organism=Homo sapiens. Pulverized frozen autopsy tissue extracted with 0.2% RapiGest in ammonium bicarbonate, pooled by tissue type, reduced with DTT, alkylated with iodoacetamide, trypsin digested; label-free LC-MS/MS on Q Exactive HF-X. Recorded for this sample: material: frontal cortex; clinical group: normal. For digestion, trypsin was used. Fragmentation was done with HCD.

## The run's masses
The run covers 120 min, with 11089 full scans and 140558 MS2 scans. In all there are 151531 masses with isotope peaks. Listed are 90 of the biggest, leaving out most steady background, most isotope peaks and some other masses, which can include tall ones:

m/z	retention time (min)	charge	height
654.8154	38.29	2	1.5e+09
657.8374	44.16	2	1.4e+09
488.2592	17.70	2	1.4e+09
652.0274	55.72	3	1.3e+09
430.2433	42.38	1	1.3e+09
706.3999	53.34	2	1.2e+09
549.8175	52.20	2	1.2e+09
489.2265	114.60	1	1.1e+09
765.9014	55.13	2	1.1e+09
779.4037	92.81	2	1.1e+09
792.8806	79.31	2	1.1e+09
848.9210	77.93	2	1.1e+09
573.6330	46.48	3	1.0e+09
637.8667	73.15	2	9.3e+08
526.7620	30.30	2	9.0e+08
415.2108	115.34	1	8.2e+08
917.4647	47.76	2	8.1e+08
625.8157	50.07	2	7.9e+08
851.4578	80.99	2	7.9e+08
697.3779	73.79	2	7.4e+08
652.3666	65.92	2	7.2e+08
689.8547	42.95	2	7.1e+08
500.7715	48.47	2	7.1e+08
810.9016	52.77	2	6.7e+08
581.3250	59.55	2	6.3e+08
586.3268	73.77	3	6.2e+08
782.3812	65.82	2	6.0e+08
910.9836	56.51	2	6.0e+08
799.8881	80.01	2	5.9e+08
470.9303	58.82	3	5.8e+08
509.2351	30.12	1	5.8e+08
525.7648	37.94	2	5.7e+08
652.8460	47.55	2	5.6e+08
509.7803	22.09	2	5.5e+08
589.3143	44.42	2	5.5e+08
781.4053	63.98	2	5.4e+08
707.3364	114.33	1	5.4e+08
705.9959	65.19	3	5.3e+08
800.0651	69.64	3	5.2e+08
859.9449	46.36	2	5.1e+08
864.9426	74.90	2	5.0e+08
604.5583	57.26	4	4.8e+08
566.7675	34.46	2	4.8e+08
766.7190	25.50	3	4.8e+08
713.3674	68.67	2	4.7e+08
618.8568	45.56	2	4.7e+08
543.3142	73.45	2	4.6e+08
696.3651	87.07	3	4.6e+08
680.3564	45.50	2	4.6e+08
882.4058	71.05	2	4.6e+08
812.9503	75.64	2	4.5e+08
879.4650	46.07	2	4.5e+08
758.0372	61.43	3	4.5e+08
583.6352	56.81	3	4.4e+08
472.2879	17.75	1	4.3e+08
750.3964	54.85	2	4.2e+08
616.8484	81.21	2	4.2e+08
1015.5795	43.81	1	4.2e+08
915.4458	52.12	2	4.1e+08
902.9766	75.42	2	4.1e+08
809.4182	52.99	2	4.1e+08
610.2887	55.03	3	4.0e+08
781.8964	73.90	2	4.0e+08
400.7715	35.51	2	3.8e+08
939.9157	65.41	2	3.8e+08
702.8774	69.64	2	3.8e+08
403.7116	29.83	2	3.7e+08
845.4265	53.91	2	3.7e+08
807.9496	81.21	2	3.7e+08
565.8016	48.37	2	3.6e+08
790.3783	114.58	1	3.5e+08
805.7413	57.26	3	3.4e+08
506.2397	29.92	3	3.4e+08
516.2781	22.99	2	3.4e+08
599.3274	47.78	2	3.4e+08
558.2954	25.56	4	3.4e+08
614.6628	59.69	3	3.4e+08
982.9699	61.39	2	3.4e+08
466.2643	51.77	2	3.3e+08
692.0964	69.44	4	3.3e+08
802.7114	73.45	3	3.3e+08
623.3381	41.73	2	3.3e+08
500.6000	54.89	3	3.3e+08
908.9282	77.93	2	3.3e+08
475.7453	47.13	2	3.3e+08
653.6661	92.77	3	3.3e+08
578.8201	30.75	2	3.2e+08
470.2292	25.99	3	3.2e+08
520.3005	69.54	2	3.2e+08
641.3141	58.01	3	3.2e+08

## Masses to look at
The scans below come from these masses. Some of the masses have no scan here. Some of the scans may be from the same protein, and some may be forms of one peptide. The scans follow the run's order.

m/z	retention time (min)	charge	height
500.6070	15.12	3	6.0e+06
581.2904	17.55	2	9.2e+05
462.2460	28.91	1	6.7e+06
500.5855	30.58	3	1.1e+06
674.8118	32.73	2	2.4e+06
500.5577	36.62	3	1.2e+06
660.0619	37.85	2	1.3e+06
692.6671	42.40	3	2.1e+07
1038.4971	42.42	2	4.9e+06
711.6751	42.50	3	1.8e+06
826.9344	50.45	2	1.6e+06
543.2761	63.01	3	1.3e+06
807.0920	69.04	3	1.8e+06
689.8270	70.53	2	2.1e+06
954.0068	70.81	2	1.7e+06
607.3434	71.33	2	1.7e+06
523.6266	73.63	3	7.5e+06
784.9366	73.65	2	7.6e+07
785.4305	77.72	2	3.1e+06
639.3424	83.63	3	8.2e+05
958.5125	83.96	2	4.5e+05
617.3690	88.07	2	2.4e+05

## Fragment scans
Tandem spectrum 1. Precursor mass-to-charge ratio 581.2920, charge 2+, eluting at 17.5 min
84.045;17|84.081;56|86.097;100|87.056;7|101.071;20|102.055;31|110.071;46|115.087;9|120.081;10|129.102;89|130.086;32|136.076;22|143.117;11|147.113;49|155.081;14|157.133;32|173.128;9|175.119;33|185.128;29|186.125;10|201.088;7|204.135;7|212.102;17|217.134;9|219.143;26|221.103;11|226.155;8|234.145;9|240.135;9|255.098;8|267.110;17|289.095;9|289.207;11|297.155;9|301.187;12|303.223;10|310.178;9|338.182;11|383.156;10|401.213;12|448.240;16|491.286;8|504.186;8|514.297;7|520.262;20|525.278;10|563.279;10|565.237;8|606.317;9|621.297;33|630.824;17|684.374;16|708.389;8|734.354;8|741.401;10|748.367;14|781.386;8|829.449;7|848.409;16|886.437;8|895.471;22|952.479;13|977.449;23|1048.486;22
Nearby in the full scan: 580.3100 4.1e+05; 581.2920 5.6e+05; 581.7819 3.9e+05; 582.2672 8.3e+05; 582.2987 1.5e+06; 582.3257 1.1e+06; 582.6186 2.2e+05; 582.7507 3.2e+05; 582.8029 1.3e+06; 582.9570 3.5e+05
Ions assigned:
84.045	immonium E-H2O
84.081	immonium K-NH3
86.097	immonium L/I
87.056	immonium N
101.071	immonium Q
102.055	immonium E
129.102	y1-H2O
130.086	y1-NH3
147.113	y1
157.133	a2
185.128	b2
234.145	y2
491.286	y5
606.317	y6
734.354	y7
848.409	y8
977.449	y9
1048.486	y10
Top hit: IAENQDSLGSK, 99%
Source protein: Mannose-6-phosphate isomerase (MPI, P34949)

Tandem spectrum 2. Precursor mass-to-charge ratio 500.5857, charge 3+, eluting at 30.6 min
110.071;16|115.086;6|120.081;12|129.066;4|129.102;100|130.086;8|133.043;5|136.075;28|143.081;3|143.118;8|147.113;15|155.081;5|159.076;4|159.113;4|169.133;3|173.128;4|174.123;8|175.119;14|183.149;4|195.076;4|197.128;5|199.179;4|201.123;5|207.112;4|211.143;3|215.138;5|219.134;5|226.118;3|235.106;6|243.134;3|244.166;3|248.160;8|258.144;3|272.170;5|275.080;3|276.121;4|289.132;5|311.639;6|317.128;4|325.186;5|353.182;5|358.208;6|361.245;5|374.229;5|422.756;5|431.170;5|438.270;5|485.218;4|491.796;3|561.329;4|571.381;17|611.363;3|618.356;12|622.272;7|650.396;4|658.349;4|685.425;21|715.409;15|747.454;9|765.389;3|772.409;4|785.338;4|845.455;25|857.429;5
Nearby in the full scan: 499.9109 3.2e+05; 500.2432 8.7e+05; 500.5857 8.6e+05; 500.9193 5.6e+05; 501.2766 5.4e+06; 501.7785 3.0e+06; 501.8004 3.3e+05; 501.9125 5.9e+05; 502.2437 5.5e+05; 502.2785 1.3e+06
Ions assigned:
110.071	immonium H
120.081	immonium F
136.075	immonium Y
175.119	y1
276.121	b4(2+)
311.639	b5(2+)
358.208	y7(2+)
561.329	y5
618.356	y6
622.272	b5
715.409	y7
785.338	b6
Top hit: HFHEAYPGSVVTR, 99%
Source protein: Osmosensitive cation channel TMEM63C (TMEM63C, Q9P1W3)

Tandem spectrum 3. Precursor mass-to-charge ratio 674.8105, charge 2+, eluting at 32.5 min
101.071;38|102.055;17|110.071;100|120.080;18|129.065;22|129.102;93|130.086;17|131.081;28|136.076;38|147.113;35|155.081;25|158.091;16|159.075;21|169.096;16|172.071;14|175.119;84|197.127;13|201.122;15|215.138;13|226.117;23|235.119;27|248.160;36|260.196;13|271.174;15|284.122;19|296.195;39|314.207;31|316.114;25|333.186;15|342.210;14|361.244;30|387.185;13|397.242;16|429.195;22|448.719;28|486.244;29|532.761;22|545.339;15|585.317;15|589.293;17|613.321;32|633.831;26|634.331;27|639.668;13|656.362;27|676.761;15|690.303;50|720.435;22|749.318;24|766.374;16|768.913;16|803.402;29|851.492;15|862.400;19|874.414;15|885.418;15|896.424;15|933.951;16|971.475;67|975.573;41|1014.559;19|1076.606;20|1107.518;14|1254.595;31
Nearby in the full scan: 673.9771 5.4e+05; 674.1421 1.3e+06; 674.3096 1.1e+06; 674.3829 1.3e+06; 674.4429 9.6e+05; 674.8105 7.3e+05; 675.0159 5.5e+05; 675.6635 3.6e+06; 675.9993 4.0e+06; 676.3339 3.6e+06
Ions assigned:
101.071	immonium Q
102.055	immonium E
155.081	b2-H2O
158.091	y1-NH3
175.119	y1
226.117	b3-H2O
589.293	y5
749.318	y6
862.400	y7
Top hit: ATADQLC(+57.02)GEVER, 90%
Source protein: Nesprin-1 (SYNE1, Q8NF91)

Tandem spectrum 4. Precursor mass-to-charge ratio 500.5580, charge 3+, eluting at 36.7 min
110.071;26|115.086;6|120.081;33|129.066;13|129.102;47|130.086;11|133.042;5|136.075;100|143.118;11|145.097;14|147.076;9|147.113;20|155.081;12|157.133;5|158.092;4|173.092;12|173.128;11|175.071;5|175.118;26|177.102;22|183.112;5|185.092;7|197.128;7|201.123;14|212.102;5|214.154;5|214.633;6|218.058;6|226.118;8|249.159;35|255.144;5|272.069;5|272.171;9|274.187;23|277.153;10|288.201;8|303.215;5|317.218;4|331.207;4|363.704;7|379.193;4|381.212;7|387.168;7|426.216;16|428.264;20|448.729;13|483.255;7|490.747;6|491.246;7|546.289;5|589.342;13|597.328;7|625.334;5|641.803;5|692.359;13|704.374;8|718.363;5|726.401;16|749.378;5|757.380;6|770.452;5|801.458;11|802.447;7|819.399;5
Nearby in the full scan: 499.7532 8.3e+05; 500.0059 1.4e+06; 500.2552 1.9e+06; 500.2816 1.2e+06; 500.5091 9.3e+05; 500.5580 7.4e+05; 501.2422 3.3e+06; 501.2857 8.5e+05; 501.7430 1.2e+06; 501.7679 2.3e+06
Ions assigned:
120.081	immonium F
133.042	immonium C(cam)
136.075	immonium Y
158.092	y1-NH3
175.118	y1
214.633	y4(2+)
218.058	b2
274.187	y2
331.207	y3
428.264	y4
641.803	y11(2+)
704.374	y6
819.399	y7
Top hit: GC(+57.02)YGDKDEFPGVR, 99%
Source protein: Aggrecan core protein (ACAN, P16112)

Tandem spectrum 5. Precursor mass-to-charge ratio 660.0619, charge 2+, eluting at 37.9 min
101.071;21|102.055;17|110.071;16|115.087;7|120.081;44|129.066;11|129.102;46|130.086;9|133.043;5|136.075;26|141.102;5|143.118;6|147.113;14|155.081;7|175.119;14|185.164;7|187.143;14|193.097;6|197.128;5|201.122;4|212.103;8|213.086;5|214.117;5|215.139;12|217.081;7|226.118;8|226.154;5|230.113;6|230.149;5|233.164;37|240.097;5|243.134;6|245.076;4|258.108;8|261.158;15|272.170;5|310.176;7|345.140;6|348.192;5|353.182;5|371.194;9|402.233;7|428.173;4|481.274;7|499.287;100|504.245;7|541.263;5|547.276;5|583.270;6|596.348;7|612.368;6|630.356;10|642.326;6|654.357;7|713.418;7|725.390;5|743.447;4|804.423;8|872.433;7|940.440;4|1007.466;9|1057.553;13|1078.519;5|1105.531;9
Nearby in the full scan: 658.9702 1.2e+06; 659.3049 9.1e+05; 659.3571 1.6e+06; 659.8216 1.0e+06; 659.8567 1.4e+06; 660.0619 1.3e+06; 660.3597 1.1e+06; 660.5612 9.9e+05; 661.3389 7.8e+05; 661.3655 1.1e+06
Ions assigned: none
Top hit: no reliable match

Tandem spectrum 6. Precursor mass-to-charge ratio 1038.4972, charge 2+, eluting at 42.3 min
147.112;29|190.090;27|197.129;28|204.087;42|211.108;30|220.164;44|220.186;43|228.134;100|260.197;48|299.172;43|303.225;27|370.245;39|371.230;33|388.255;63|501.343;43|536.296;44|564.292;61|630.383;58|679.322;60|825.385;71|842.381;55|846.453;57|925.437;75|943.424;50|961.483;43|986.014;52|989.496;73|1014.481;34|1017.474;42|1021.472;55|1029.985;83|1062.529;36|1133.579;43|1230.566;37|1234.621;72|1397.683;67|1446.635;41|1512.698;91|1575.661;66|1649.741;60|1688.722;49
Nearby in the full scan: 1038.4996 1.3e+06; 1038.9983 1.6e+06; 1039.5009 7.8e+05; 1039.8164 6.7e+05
Ions assigned:
147.112	y1
211.108	b2-NH3
228.134	b2
260.197	y2
299.172	b3
370.245	y3-H2O
371.230	y3-NH3
388.255	y3
501.343	y4
536.296	a5
564.292	b5
630.383	y5
679.322	b6
825.385	y14(2+)
842.381	b7
846.453	y7
943.424	b8
961.483	y8
1014.481	b9
1029.985	p-NH3(2+)
1062.529	y9
1133.579	y10
1234.621	y11
1397.683	y12
1446.635	b13
1512.698	y13
1575.661	b14
1649.741	y14
1688.722	b15
Top hit: VQAQHDYTATDTDELQLK, 99%
Source protein: Myc box-dependent-interacting protein 1 (BIN1, O00499)

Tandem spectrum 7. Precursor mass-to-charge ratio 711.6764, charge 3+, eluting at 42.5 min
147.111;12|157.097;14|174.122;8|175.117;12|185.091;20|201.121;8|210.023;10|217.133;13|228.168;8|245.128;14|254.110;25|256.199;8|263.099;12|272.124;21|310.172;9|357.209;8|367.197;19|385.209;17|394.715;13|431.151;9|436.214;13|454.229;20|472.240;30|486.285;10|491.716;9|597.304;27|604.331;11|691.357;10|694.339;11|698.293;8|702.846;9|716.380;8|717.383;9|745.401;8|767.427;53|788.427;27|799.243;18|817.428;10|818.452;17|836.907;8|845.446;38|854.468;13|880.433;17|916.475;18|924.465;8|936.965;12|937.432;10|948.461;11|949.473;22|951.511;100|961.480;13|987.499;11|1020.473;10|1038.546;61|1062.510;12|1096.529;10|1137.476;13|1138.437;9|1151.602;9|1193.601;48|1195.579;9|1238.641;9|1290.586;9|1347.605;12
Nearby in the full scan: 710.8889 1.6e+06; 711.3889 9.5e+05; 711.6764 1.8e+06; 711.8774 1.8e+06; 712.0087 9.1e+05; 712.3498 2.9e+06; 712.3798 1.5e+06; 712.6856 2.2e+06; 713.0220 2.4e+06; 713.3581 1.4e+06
Ions assigned:
147.111	y1
157.097	b1
472.240	y8-H2O(2+)
491.716	b8-H2O(2+)
745.401	y6
937.432	b16(2+)
961.480	y8
1062.510	y9
Top hit: (+57.02)-VQAQHDYTATDTDELQLK, 40%
Source protein: Myc box-dependent-interacting protein 1 (BIN1, O00499), if the peptide is right

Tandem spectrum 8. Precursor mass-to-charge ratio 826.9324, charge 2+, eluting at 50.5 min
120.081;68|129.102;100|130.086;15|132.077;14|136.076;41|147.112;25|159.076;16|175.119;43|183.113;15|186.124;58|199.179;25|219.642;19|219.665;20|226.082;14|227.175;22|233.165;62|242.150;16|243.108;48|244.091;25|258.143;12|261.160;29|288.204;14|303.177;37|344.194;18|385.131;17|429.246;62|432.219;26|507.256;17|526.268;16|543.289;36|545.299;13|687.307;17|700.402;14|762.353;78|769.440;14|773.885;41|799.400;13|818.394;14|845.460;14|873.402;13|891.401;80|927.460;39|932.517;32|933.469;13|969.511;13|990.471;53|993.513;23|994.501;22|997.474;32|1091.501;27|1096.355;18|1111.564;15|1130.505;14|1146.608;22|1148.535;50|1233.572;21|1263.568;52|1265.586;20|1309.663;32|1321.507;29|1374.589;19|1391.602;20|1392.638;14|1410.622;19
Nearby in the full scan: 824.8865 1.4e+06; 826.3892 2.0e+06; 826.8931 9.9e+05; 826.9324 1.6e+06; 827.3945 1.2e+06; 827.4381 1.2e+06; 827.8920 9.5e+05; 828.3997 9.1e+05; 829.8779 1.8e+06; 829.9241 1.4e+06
Ions assigned:
129.102	y1-H2O
130.086	y1-NH3
136.076	immonium Y
147.112	y1
159.076	b2
186.124	y2-H2O
344.194	b4
429.246	y4
507.256	b5
526.268	y5-NH3
543.289	y5
932.517	y8
1146.608	y10
Top hit: SAGKYDVYLINPQGK, 99%
Source protein: Methyl-CpG-binding protein 2 (MECP2, P51608)

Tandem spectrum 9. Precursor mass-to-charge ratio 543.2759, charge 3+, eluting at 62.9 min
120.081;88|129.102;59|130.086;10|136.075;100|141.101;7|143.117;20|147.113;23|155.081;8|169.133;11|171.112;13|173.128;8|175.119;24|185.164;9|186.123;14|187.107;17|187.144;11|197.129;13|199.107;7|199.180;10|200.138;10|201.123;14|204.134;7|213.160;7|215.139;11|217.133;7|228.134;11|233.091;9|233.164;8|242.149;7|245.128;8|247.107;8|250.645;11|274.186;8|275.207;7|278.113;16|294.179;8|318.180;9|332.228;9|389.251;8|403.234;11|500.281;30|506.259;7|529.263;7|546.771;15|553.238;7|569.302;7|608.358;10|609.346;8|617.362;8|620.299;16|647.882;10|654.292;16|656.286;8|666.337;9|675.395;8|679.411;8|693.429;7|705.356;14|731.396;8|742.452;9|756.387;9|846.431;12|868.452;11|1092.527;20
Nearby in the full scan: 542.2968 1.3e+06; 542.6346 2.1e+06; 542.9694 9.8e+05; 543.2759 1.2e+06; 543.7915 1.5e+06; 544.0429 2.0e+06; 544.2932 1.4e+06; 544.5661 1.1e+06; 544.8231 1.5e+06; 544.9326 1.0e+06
Ions assigned:
120.081	immonium F
136.075	immonium Y
143.117	a1
171.112	b1
175.119	y1
186.123	y3-H2O(2+)
200.138	a2
228.134	b2
318.180	GLF internal
389.251	y3
617.362	y5
846.431	y7
Top hit: (+57.02)-IGLFYMDNDLITR, 60%; IGLFYM(+57.02)DNDLITR, 10%
Same sequence; the site is what is uncertain.
Source protein: 26S proteasome non-ATPase regulatory subunit 6 (PSMD6, Q15008), if the peptide is right

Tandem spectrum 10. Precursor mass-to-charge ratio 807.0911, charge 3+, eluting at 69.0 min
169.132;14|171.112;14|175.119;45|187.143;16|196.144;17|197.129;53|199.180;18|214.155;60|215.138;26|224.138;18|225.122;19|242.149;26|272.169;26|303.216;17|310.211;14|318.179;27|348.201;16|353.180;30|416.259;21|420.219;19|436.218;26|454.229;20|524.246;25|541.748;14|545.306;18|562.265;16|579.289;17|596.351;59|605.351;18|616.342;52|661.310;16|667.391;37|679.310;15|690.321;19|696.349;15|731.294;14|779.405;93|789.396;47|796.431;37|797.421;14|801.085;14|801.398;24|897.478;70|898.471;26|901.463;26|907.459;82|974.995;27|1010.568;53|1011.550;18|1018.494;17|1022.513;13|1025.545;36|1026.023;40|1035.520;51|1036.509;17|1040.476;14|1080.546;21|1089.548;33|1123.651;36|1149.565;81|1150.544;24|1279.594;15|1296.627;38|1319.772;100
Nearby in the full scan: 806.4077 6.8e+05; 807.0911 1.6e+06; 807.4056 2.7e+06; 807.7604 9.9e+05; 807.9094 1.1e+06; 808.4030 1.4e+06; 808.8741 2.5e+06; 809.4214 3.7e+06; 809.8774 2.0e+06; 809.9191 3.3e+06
Ions assigned:
169.132	PV-CO internal
175.119	y1
187.143	LT-CO internal
197.129	PV internal
214.155	a2
215.138	LT internal
224.138	b2-H2O
225.122	b2-NH3
242.149	b2
272.169	y2
310.211	PVL internal
353.180	b3-NH3
454.229	b4-NH3
541.748	b9-H2O(2+)
596.351	y5
667.391	y6
696.349	b12-H2O(2+)
779.405	y7-NH3
796.431	y7
801.085	p-H2O(3+)
897.478	y8
901.463	y16(2+)
974.995	y17(2+)
1010.568	y9
1025.545	y18(2+)
1080.546	y19-H2O(2+)
1089.548	y19(2+)
1123.651	y10
1279.594	b11-NH3
1296.627	b11
1319.772	y12
Top hit: QLQTFSEEHPVLLTEAPLNPR, 99%
Source protein: Alpha-centractin (ACTR1A, P61163)

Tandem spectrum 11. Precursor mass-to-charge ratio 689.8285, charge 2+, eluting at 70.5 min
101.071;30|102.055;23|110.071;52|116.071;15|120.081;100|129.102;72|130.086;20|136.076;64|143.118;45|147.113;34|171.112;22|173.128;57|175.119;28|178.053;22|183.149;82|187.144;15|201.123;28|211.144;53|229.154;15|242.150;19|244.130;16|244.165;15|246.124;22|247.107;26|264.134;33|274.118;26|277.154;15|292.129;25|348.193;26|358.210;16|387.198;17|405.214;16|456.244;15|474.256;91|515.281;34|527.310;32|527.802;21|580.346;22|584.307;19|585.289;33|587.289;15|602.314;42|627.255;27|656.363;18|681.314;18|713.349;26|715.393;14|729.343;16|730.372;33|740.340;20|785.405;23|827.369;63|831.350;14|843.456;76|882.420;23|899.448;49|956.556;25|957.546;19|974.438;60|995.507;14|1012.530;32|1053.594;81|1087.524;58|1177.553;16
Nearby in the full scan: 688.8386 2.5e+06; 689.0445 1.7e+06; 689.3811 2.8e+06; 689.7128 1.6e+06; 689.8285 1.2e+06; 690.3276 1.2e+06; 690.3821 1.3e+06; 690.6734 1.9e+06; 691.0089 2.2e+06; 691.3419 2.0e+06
Ions assigned:
101.071	a1
102.055	immonium E
120.081	immonium F
136.076	immonium Y
175.119	y1
264.134	a2
274.118	b2-H2O
292.129	b2
348.193	LFS internal
387.198	b3-H2O
405.214	b3
627.255	y4
681.314	p-NH3(2+)
740.340	y5
827.369	y6
974.438	y7
1087.524	y8
Top hit: QYLFSLYEC(+57.02)R, 99%
Source protein: 26S proteasome non-ATPase regulatory subunit 6 (PSMD6, Q15008)

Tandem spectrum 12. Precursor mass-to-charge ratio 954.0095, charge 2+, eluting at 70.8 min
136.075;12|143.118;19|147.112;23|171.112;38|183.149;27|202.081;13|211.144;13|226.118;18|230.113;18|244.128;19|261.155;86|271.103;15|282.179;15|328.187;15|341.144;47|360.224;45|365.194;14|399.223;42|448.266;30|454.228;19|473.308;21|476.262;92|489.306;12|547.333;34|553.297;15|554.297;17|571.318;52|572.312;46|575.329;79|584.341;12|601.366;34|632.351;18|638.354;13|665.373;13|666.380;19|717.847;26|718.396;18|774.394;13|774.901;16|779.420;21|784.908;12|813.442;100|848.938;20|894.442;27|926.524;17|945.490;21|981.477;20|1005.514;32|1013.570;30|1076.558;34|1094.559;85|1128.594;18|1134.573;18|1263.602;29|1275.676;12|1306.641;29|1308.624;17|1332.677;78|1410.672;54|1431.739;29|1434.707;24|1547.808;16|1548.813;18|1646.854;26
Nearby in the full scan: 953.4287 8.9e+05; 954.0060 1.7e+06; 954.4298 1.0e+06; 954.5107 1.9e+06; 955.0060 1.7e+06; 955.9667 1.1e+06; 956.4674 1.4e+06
Ions assigned:
147.112	y1
183.149	a2
211.144	b2
244.128	y2-NH3
261.155	y2
282.179	b3
341.144	PDQ internal
360.224	y3
365.194	AGHV internal
448.266	a5
454.228	LPDQ internal
473.308	y4
476.262	b5
547.333	a6
553.297	PDQLV internal
575.329	b6
584.341	y5-NH3
601.366	y5
632.351	b7
717.847	b14(2+)
774.394	b15(2+)
774.901	b15(2+) isotope
779.420	b8
784.908	y14(2+)
813.442	y7
848.938	y16(2+)
894.442	b9
926.524	y8
945.490	p-NH3(2+)
981.477	b10
1013.570	y9
1076.558	b11-H2O
1094.559	b11
1128.594	y10
1306.641	b13
1332.677	y12
1431.739	y13
1434.707	b14
1646.854	b16
Top hit: PLAGHVGFDSLPDQLVNK, 99%
Source protein: Septin-6 (SEPTIN6, Q14141)

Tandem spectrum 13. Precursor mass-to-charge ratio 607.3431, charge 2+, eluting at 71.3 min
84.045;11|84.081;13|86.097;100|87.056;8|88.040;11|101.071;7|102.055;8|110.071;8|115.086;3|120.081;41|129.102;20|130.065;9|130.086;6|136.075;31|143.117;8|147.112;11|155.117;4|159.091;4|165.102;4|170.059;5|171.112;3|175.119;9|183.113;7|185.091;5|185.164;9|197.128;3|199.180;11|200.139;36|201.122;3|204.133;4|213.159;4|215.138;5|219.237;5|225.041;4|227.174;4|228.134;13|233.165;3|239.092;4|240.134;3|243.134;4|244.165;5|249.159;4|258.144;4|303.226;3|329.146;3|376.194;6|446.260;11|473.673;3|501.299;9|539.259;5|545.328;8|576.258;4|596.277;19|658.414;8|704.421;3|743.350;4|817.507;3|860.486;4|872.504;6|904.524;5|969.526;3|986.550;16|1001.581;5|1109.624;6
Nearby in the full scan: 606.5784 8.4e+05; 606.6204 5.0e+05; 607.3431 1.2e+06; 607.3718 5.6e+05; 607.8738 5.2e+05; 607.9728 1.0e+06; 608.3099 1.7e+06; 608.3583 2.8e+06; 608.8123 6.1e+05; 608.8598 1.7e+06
Ions assigned:
84.045	immonium E-H2O
84.081	immonium K-NH3
86.097	immonium L/I
87.056	a1
88.040	immonium D
102.055	immonium E
129.102	y1-H2O
130.086	y1-NH3
147.112	y1
200.139	a2
228.134	b2
258.144	y2-H2O
329.146	NDV internal
446.260	y4
545.328	y5
658.414	y6
872.504	y8
969.526	y9-NH3
986.550	y9
Top hit: NLNDVLVGLEK, 99%
Source protein: Myc box-dependent-interacting protein 1 (BIN1, O00499)

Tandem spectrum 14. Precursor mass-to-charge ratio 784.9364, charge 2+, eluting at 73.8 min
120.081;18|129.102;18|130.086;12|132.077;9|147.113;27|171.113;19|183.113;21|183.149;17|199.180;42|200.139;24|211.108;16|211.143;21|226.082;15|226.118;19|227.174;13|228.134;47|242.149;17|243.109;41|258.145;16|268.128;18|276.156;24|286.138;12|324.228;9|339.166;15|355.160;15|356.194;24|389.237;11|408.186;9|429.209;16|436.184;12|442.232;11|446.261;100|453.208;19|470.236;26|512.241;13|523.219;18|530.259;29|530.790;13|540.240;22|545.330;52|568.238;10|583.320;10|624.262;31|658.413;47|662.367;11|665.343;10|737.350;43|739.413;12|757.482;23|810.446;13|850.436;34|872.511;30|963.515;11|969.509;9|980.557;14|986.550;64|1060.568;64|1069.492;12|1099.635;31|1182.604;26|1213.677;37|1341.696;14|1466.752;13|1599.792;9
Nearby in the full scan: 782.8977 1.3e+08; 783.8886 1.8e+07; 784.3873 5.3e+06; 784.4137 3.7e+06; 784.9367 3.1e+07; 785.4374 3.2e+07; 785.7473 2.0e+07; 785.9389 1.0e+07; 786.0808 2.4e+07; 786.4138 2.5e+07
Relative to scan 13, this peptide measures about 355.19 Da heavier. Recurring here: that scan's y1, y4, y5, y6, y8 and y9. Shifted by that mass: that scan's b2 to 583.320 (b5 here).
Ions assigned:
129.102	y1-H2O
130.086	y1-NH3
147.113	y1
171.113	GL internal
200.139	a2
211.108	b2-NH3
228.134	b2
243.109	NQ internal
258.145	y2-H2O
276.156	y2
339.166	b3-NH3
356.194	b3
389.237	y3
442.232	LNDV internal
446.261	y4
453.208	b4-NH3
470.236	b4
545.330	y5
583.320	b5
658.413	y6
662.367	y12-H2O(2+)
757.482	y7
872.511	y8
986.550	y9
1099.635	y10
1213.677	y11
Top hit: LNQNLNDVLVGLEK, 99%
Source protein: Myc box-dependent-interacting protein 1 (BIN1, O00499)
Likely co-fragmented peptide: IIPSTPFPQEGQPLILTC(+57.02)ESK, 3+, precursor 785.75. Ions: b2 227.174, b3 324.228, y4 523.219, y5 624.262, y6 737.350, y7 850.436, y8 963.515, y9 1060.568

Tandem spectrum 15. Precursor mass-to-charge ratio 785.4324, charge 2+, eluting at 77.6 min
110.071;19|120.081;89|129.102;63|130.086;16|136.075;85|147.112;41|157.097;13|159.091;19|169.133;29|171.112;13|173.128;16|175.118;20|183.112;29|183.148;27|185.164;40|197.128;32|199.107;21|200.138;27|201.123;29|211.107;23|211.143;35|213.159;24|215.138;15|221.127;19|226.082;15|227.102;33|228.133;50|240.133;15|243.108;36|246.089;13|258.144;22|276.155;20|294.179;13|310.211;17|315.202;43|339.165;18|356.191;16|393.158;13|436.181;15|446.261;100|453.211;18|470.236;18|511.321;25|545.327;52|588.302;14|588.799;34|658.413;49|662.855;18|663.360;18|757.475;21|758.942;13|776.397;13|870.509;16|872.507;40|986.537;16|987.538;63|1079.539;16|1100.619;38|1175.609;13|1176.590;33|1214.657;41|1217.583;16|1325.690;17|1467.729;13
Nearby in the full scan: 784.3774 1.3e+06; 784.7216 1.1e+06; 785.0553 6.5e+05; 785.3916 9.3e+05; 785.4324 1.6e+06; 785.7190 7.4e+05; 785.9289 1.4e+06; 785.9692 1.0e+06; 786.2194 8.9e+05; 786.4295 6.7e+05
Compared with scan 14, this peptide measures about 0.99 Da heavier. The peaks in common include scan 14's b4, y1, y2, y4, y5, y6, y7 and y8. Moved by the same mass: scan 14's y9 to 987.538, y10 to 1100.619, y11 to 1214.657.
Ions assigned:
129.102	y1-H2O
130.086	y1-NH3
147.112	y1
157.097	VG internal
171.112	GL internal
185.164	VL-CO internal
200.138	a2
211.107	b2-NH3
213.159	VL internal
228.133	b2
243.108	NQ internal
258.144	y2-H2O
276.155	y2
339.165	b3-NH3
356.191	b3
446.261	y4
453.211	b4-NH3
470.236	b4
545.327	y5
658.413	y6
662.855	y12-H2O(2+)
663.360	y12-H2O(2+) isotope
757.475	y7
872.507	y8
987.538	y9
1100.619	y10
1214.657	y11
1325.690	y12-NH3
Top hit: LNQNLN(+0.98)DVLVGLEK, 99%
Source protein: Myc box-dependent-interacting protein 1 (BIN1, O00499)

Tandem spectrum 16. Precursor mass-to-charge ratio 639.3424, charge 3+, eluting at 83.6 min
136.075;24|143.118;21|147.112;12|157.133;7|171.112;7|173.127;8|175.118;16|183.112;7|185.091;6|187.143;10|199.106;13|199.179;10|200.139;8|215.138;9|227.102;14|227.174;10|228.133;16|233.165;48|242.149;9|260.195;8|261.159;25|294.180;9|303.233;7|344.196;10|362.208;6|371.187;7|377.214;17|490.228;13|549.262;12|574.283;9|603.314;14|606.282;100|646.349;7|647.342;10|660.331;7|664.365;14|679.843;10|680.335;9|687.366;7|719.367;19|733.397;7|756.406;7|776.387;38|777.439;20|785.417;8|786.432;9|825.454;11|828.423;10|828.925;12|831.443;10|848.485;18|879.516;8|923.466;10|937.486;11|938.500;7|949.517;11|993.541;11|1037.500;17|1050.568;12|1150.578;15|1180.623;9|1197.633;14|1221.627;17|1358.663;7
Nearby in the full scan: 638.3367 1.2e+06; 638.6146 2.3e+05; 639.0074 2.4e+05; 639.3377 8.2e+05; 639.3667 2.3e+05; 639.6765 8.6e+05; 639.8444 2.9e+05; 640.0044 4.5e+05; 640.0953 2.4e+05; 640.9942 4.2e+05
Ions assigned:
143.118	GI-CO internal
171.112	GI internal
175.118	y1
185.091	SP internal
200.139	LN-CO internal
228.133	LN internal
233.165	a2
261.159	b2
377.214	y3
549.262	y5
606.282	y6
647.342	b12-NH3(2+)
679.843	y13(2+)
719.367	y7
776.387	y8
828.423	y16(2+)
828.925	y16(2+) isotope
879.516	b8
923.466	y9
993.541	b9
1037.500	y10
1150.578	y11
1180.623	b11-NH3
1197.633	b11
1221.627	y12
1358.663	y13
Top hit: LFSPLHALNFGIGGDTTR, 99%
Source protein: Platelet-activating factor acetylhydrolase IB subunit alpha2 (PAFAH1B2, P68402)

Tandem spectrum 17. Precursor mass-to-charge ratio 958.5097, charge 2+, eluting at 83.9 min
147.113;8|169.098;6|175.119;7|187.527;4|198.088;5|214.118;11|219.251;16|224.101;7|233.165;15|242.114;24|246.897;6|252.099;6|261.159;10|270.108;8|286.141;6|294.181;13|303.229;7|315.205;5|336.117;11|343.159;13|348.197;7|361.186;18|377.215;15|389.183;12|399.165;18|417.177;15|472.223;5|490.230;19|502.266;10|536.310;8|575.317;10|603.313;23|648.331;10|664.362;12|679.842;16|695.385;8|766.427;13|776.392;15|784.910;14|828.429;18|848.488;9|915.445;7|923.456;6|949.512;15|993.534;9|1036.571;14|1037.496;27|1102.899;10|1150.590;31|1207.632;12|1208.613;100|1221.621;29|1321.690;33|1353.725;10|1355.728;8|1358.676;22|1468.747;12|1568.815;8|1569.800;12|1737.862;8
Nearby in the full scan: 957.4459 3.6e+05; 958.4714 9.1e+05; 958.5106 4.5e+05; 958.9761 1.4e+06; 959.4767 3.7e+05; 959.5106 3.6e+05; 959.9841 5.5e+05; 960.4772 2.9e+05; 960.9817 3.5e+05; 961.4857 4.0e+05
Same neutral mass as scan 16, in a different charge state and at about the same time. The peaks in common include scan 16's y8, y9, y10, y11, y12, y13, y13(2+) and y16(2+).
Ions assigned:
175.119	y1
233.165	a2
261.159	b2
343.159	IGGD internal
348.197	b3
377.215	y3
679.842	y13(2+)
695.385	b6
766.427	b7
776.392	y8
784.910	y15(2+)
828.429	y16(2+)
923.456	y9
949.512	p-H2O(2+)
993.534	b9
1037.496	y10
1150.590	y11
1221.621	y12
1358.676	y13
1568.815	y15
Top hit: LFSPLHALNFGIGGDTTR, 99%
Source protein: Platelet-activating factor acetylhydrolase IB subunit alpha2 (PAFAH1B2, P68402)

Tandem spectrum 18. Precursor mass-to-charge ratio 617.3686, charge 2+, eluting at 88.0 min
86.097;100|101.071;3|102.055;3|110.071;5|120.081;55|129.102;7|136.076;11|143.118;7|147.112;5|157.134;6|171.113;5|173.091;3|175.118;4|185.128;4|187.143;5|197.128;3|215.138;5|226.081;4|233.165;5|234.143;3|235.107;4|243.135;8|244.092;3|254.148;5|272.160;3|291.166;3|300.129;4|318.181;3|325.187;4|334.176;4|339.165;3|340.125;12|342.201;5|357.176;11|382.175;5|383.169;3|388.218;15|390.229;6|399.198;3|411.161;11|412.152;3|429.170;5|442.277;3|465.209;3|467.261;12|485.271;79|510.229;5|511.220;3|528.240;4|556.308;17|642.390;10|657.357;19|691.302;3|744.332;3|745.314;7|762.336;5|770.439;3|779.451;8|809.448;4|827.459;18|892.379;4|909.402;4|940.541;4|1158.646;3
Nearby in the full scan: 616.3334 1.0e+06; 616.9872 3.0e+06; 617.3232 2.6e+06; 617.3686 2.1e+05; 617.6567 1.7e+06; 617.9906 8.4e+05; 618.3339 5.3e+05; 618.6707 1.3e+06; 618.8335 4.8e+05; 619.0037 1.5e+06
Ions assigned:
86.097	immonium L/I
102.055	immonium E
110.071	immonium H
175.118	y1
215.138	a2
243.135	b2
342.201	b3
390.229	y7(2+)
442.277	y4
642.390	y6
779.451	y7
Top hit: LEVLHSLPAVR, 60%
Source protein: 26S proteasome non-ATPase regulatory subunit 6 (PSMD6, Q15008), if the peptide is right

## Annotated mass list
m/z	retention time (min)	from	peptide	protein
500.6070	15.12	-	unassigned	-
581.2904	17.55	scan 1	IAENQDSLGSK	MPI
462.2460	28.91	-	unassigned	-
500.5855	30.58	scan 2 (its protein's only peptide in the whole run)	HFHEAYPGSVVTR	TMEM63C (rests on one peptide)
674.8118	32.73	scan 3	ATADQLC(+57.02)GEVER	SYNE1
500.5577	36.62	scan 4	GC(+57.02)YGDKDEFPGVR	ACAN
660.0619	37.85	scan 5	unassigned	-
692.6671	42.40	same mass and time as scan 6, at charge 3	VQAQHDYTATDTDELQLK	BIN1
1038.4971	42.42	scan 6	VQAQHDYTATDTDELQLK	BIN1
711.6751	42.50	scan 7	(+57.02)-VQAQHDYTATDTDELQLK (only a guess)	BIN1, if the peptide is right
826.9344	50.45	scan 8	SAGKYDVYLINPQGK	MECP2
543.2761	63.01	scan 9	(+57.02)-IGLFYMDNDLITR (uncertain)	PSMD6, if the peptide is right
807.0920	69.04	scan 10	QLQTFSEEHPVLLTEAPLNPR	ACTR1A
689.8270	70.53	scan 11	QYLFSLYEC(+57.02)R	PSMD6
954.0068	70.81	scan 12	PLAGHVGFDSLPDQLVNK	SEPTIN6
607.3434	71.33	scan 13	NLNDVLVGLEK	BIN1
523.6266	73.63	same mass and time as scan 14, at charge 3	LNQNLNDVLVGLEK	BIN1
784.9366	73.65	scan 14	LNQNLNDVLVGLEK	BIN1
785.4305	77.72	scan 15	LNQNLN(+0.98)DVLVGLEK	BIN1
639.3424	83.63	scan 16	LFSPLHALNFGIGGDTTR	PAFAH1B2
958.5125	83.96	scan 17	LFSPLHALNFGIGGDTTR	PAFAH1B2
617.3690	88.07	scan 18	LEVLHSLPAVR (uncertain)	PSMD6, if the peptide is right

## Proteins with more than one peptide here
- Scans 6, 13, 14 and 15: 3 peptides of Myc box-dependent-interacting protein 1 (BIN1, O00499). These scans cover residues 259-272 and 525-542 of its 593 residues. Scan 7 may belong here too.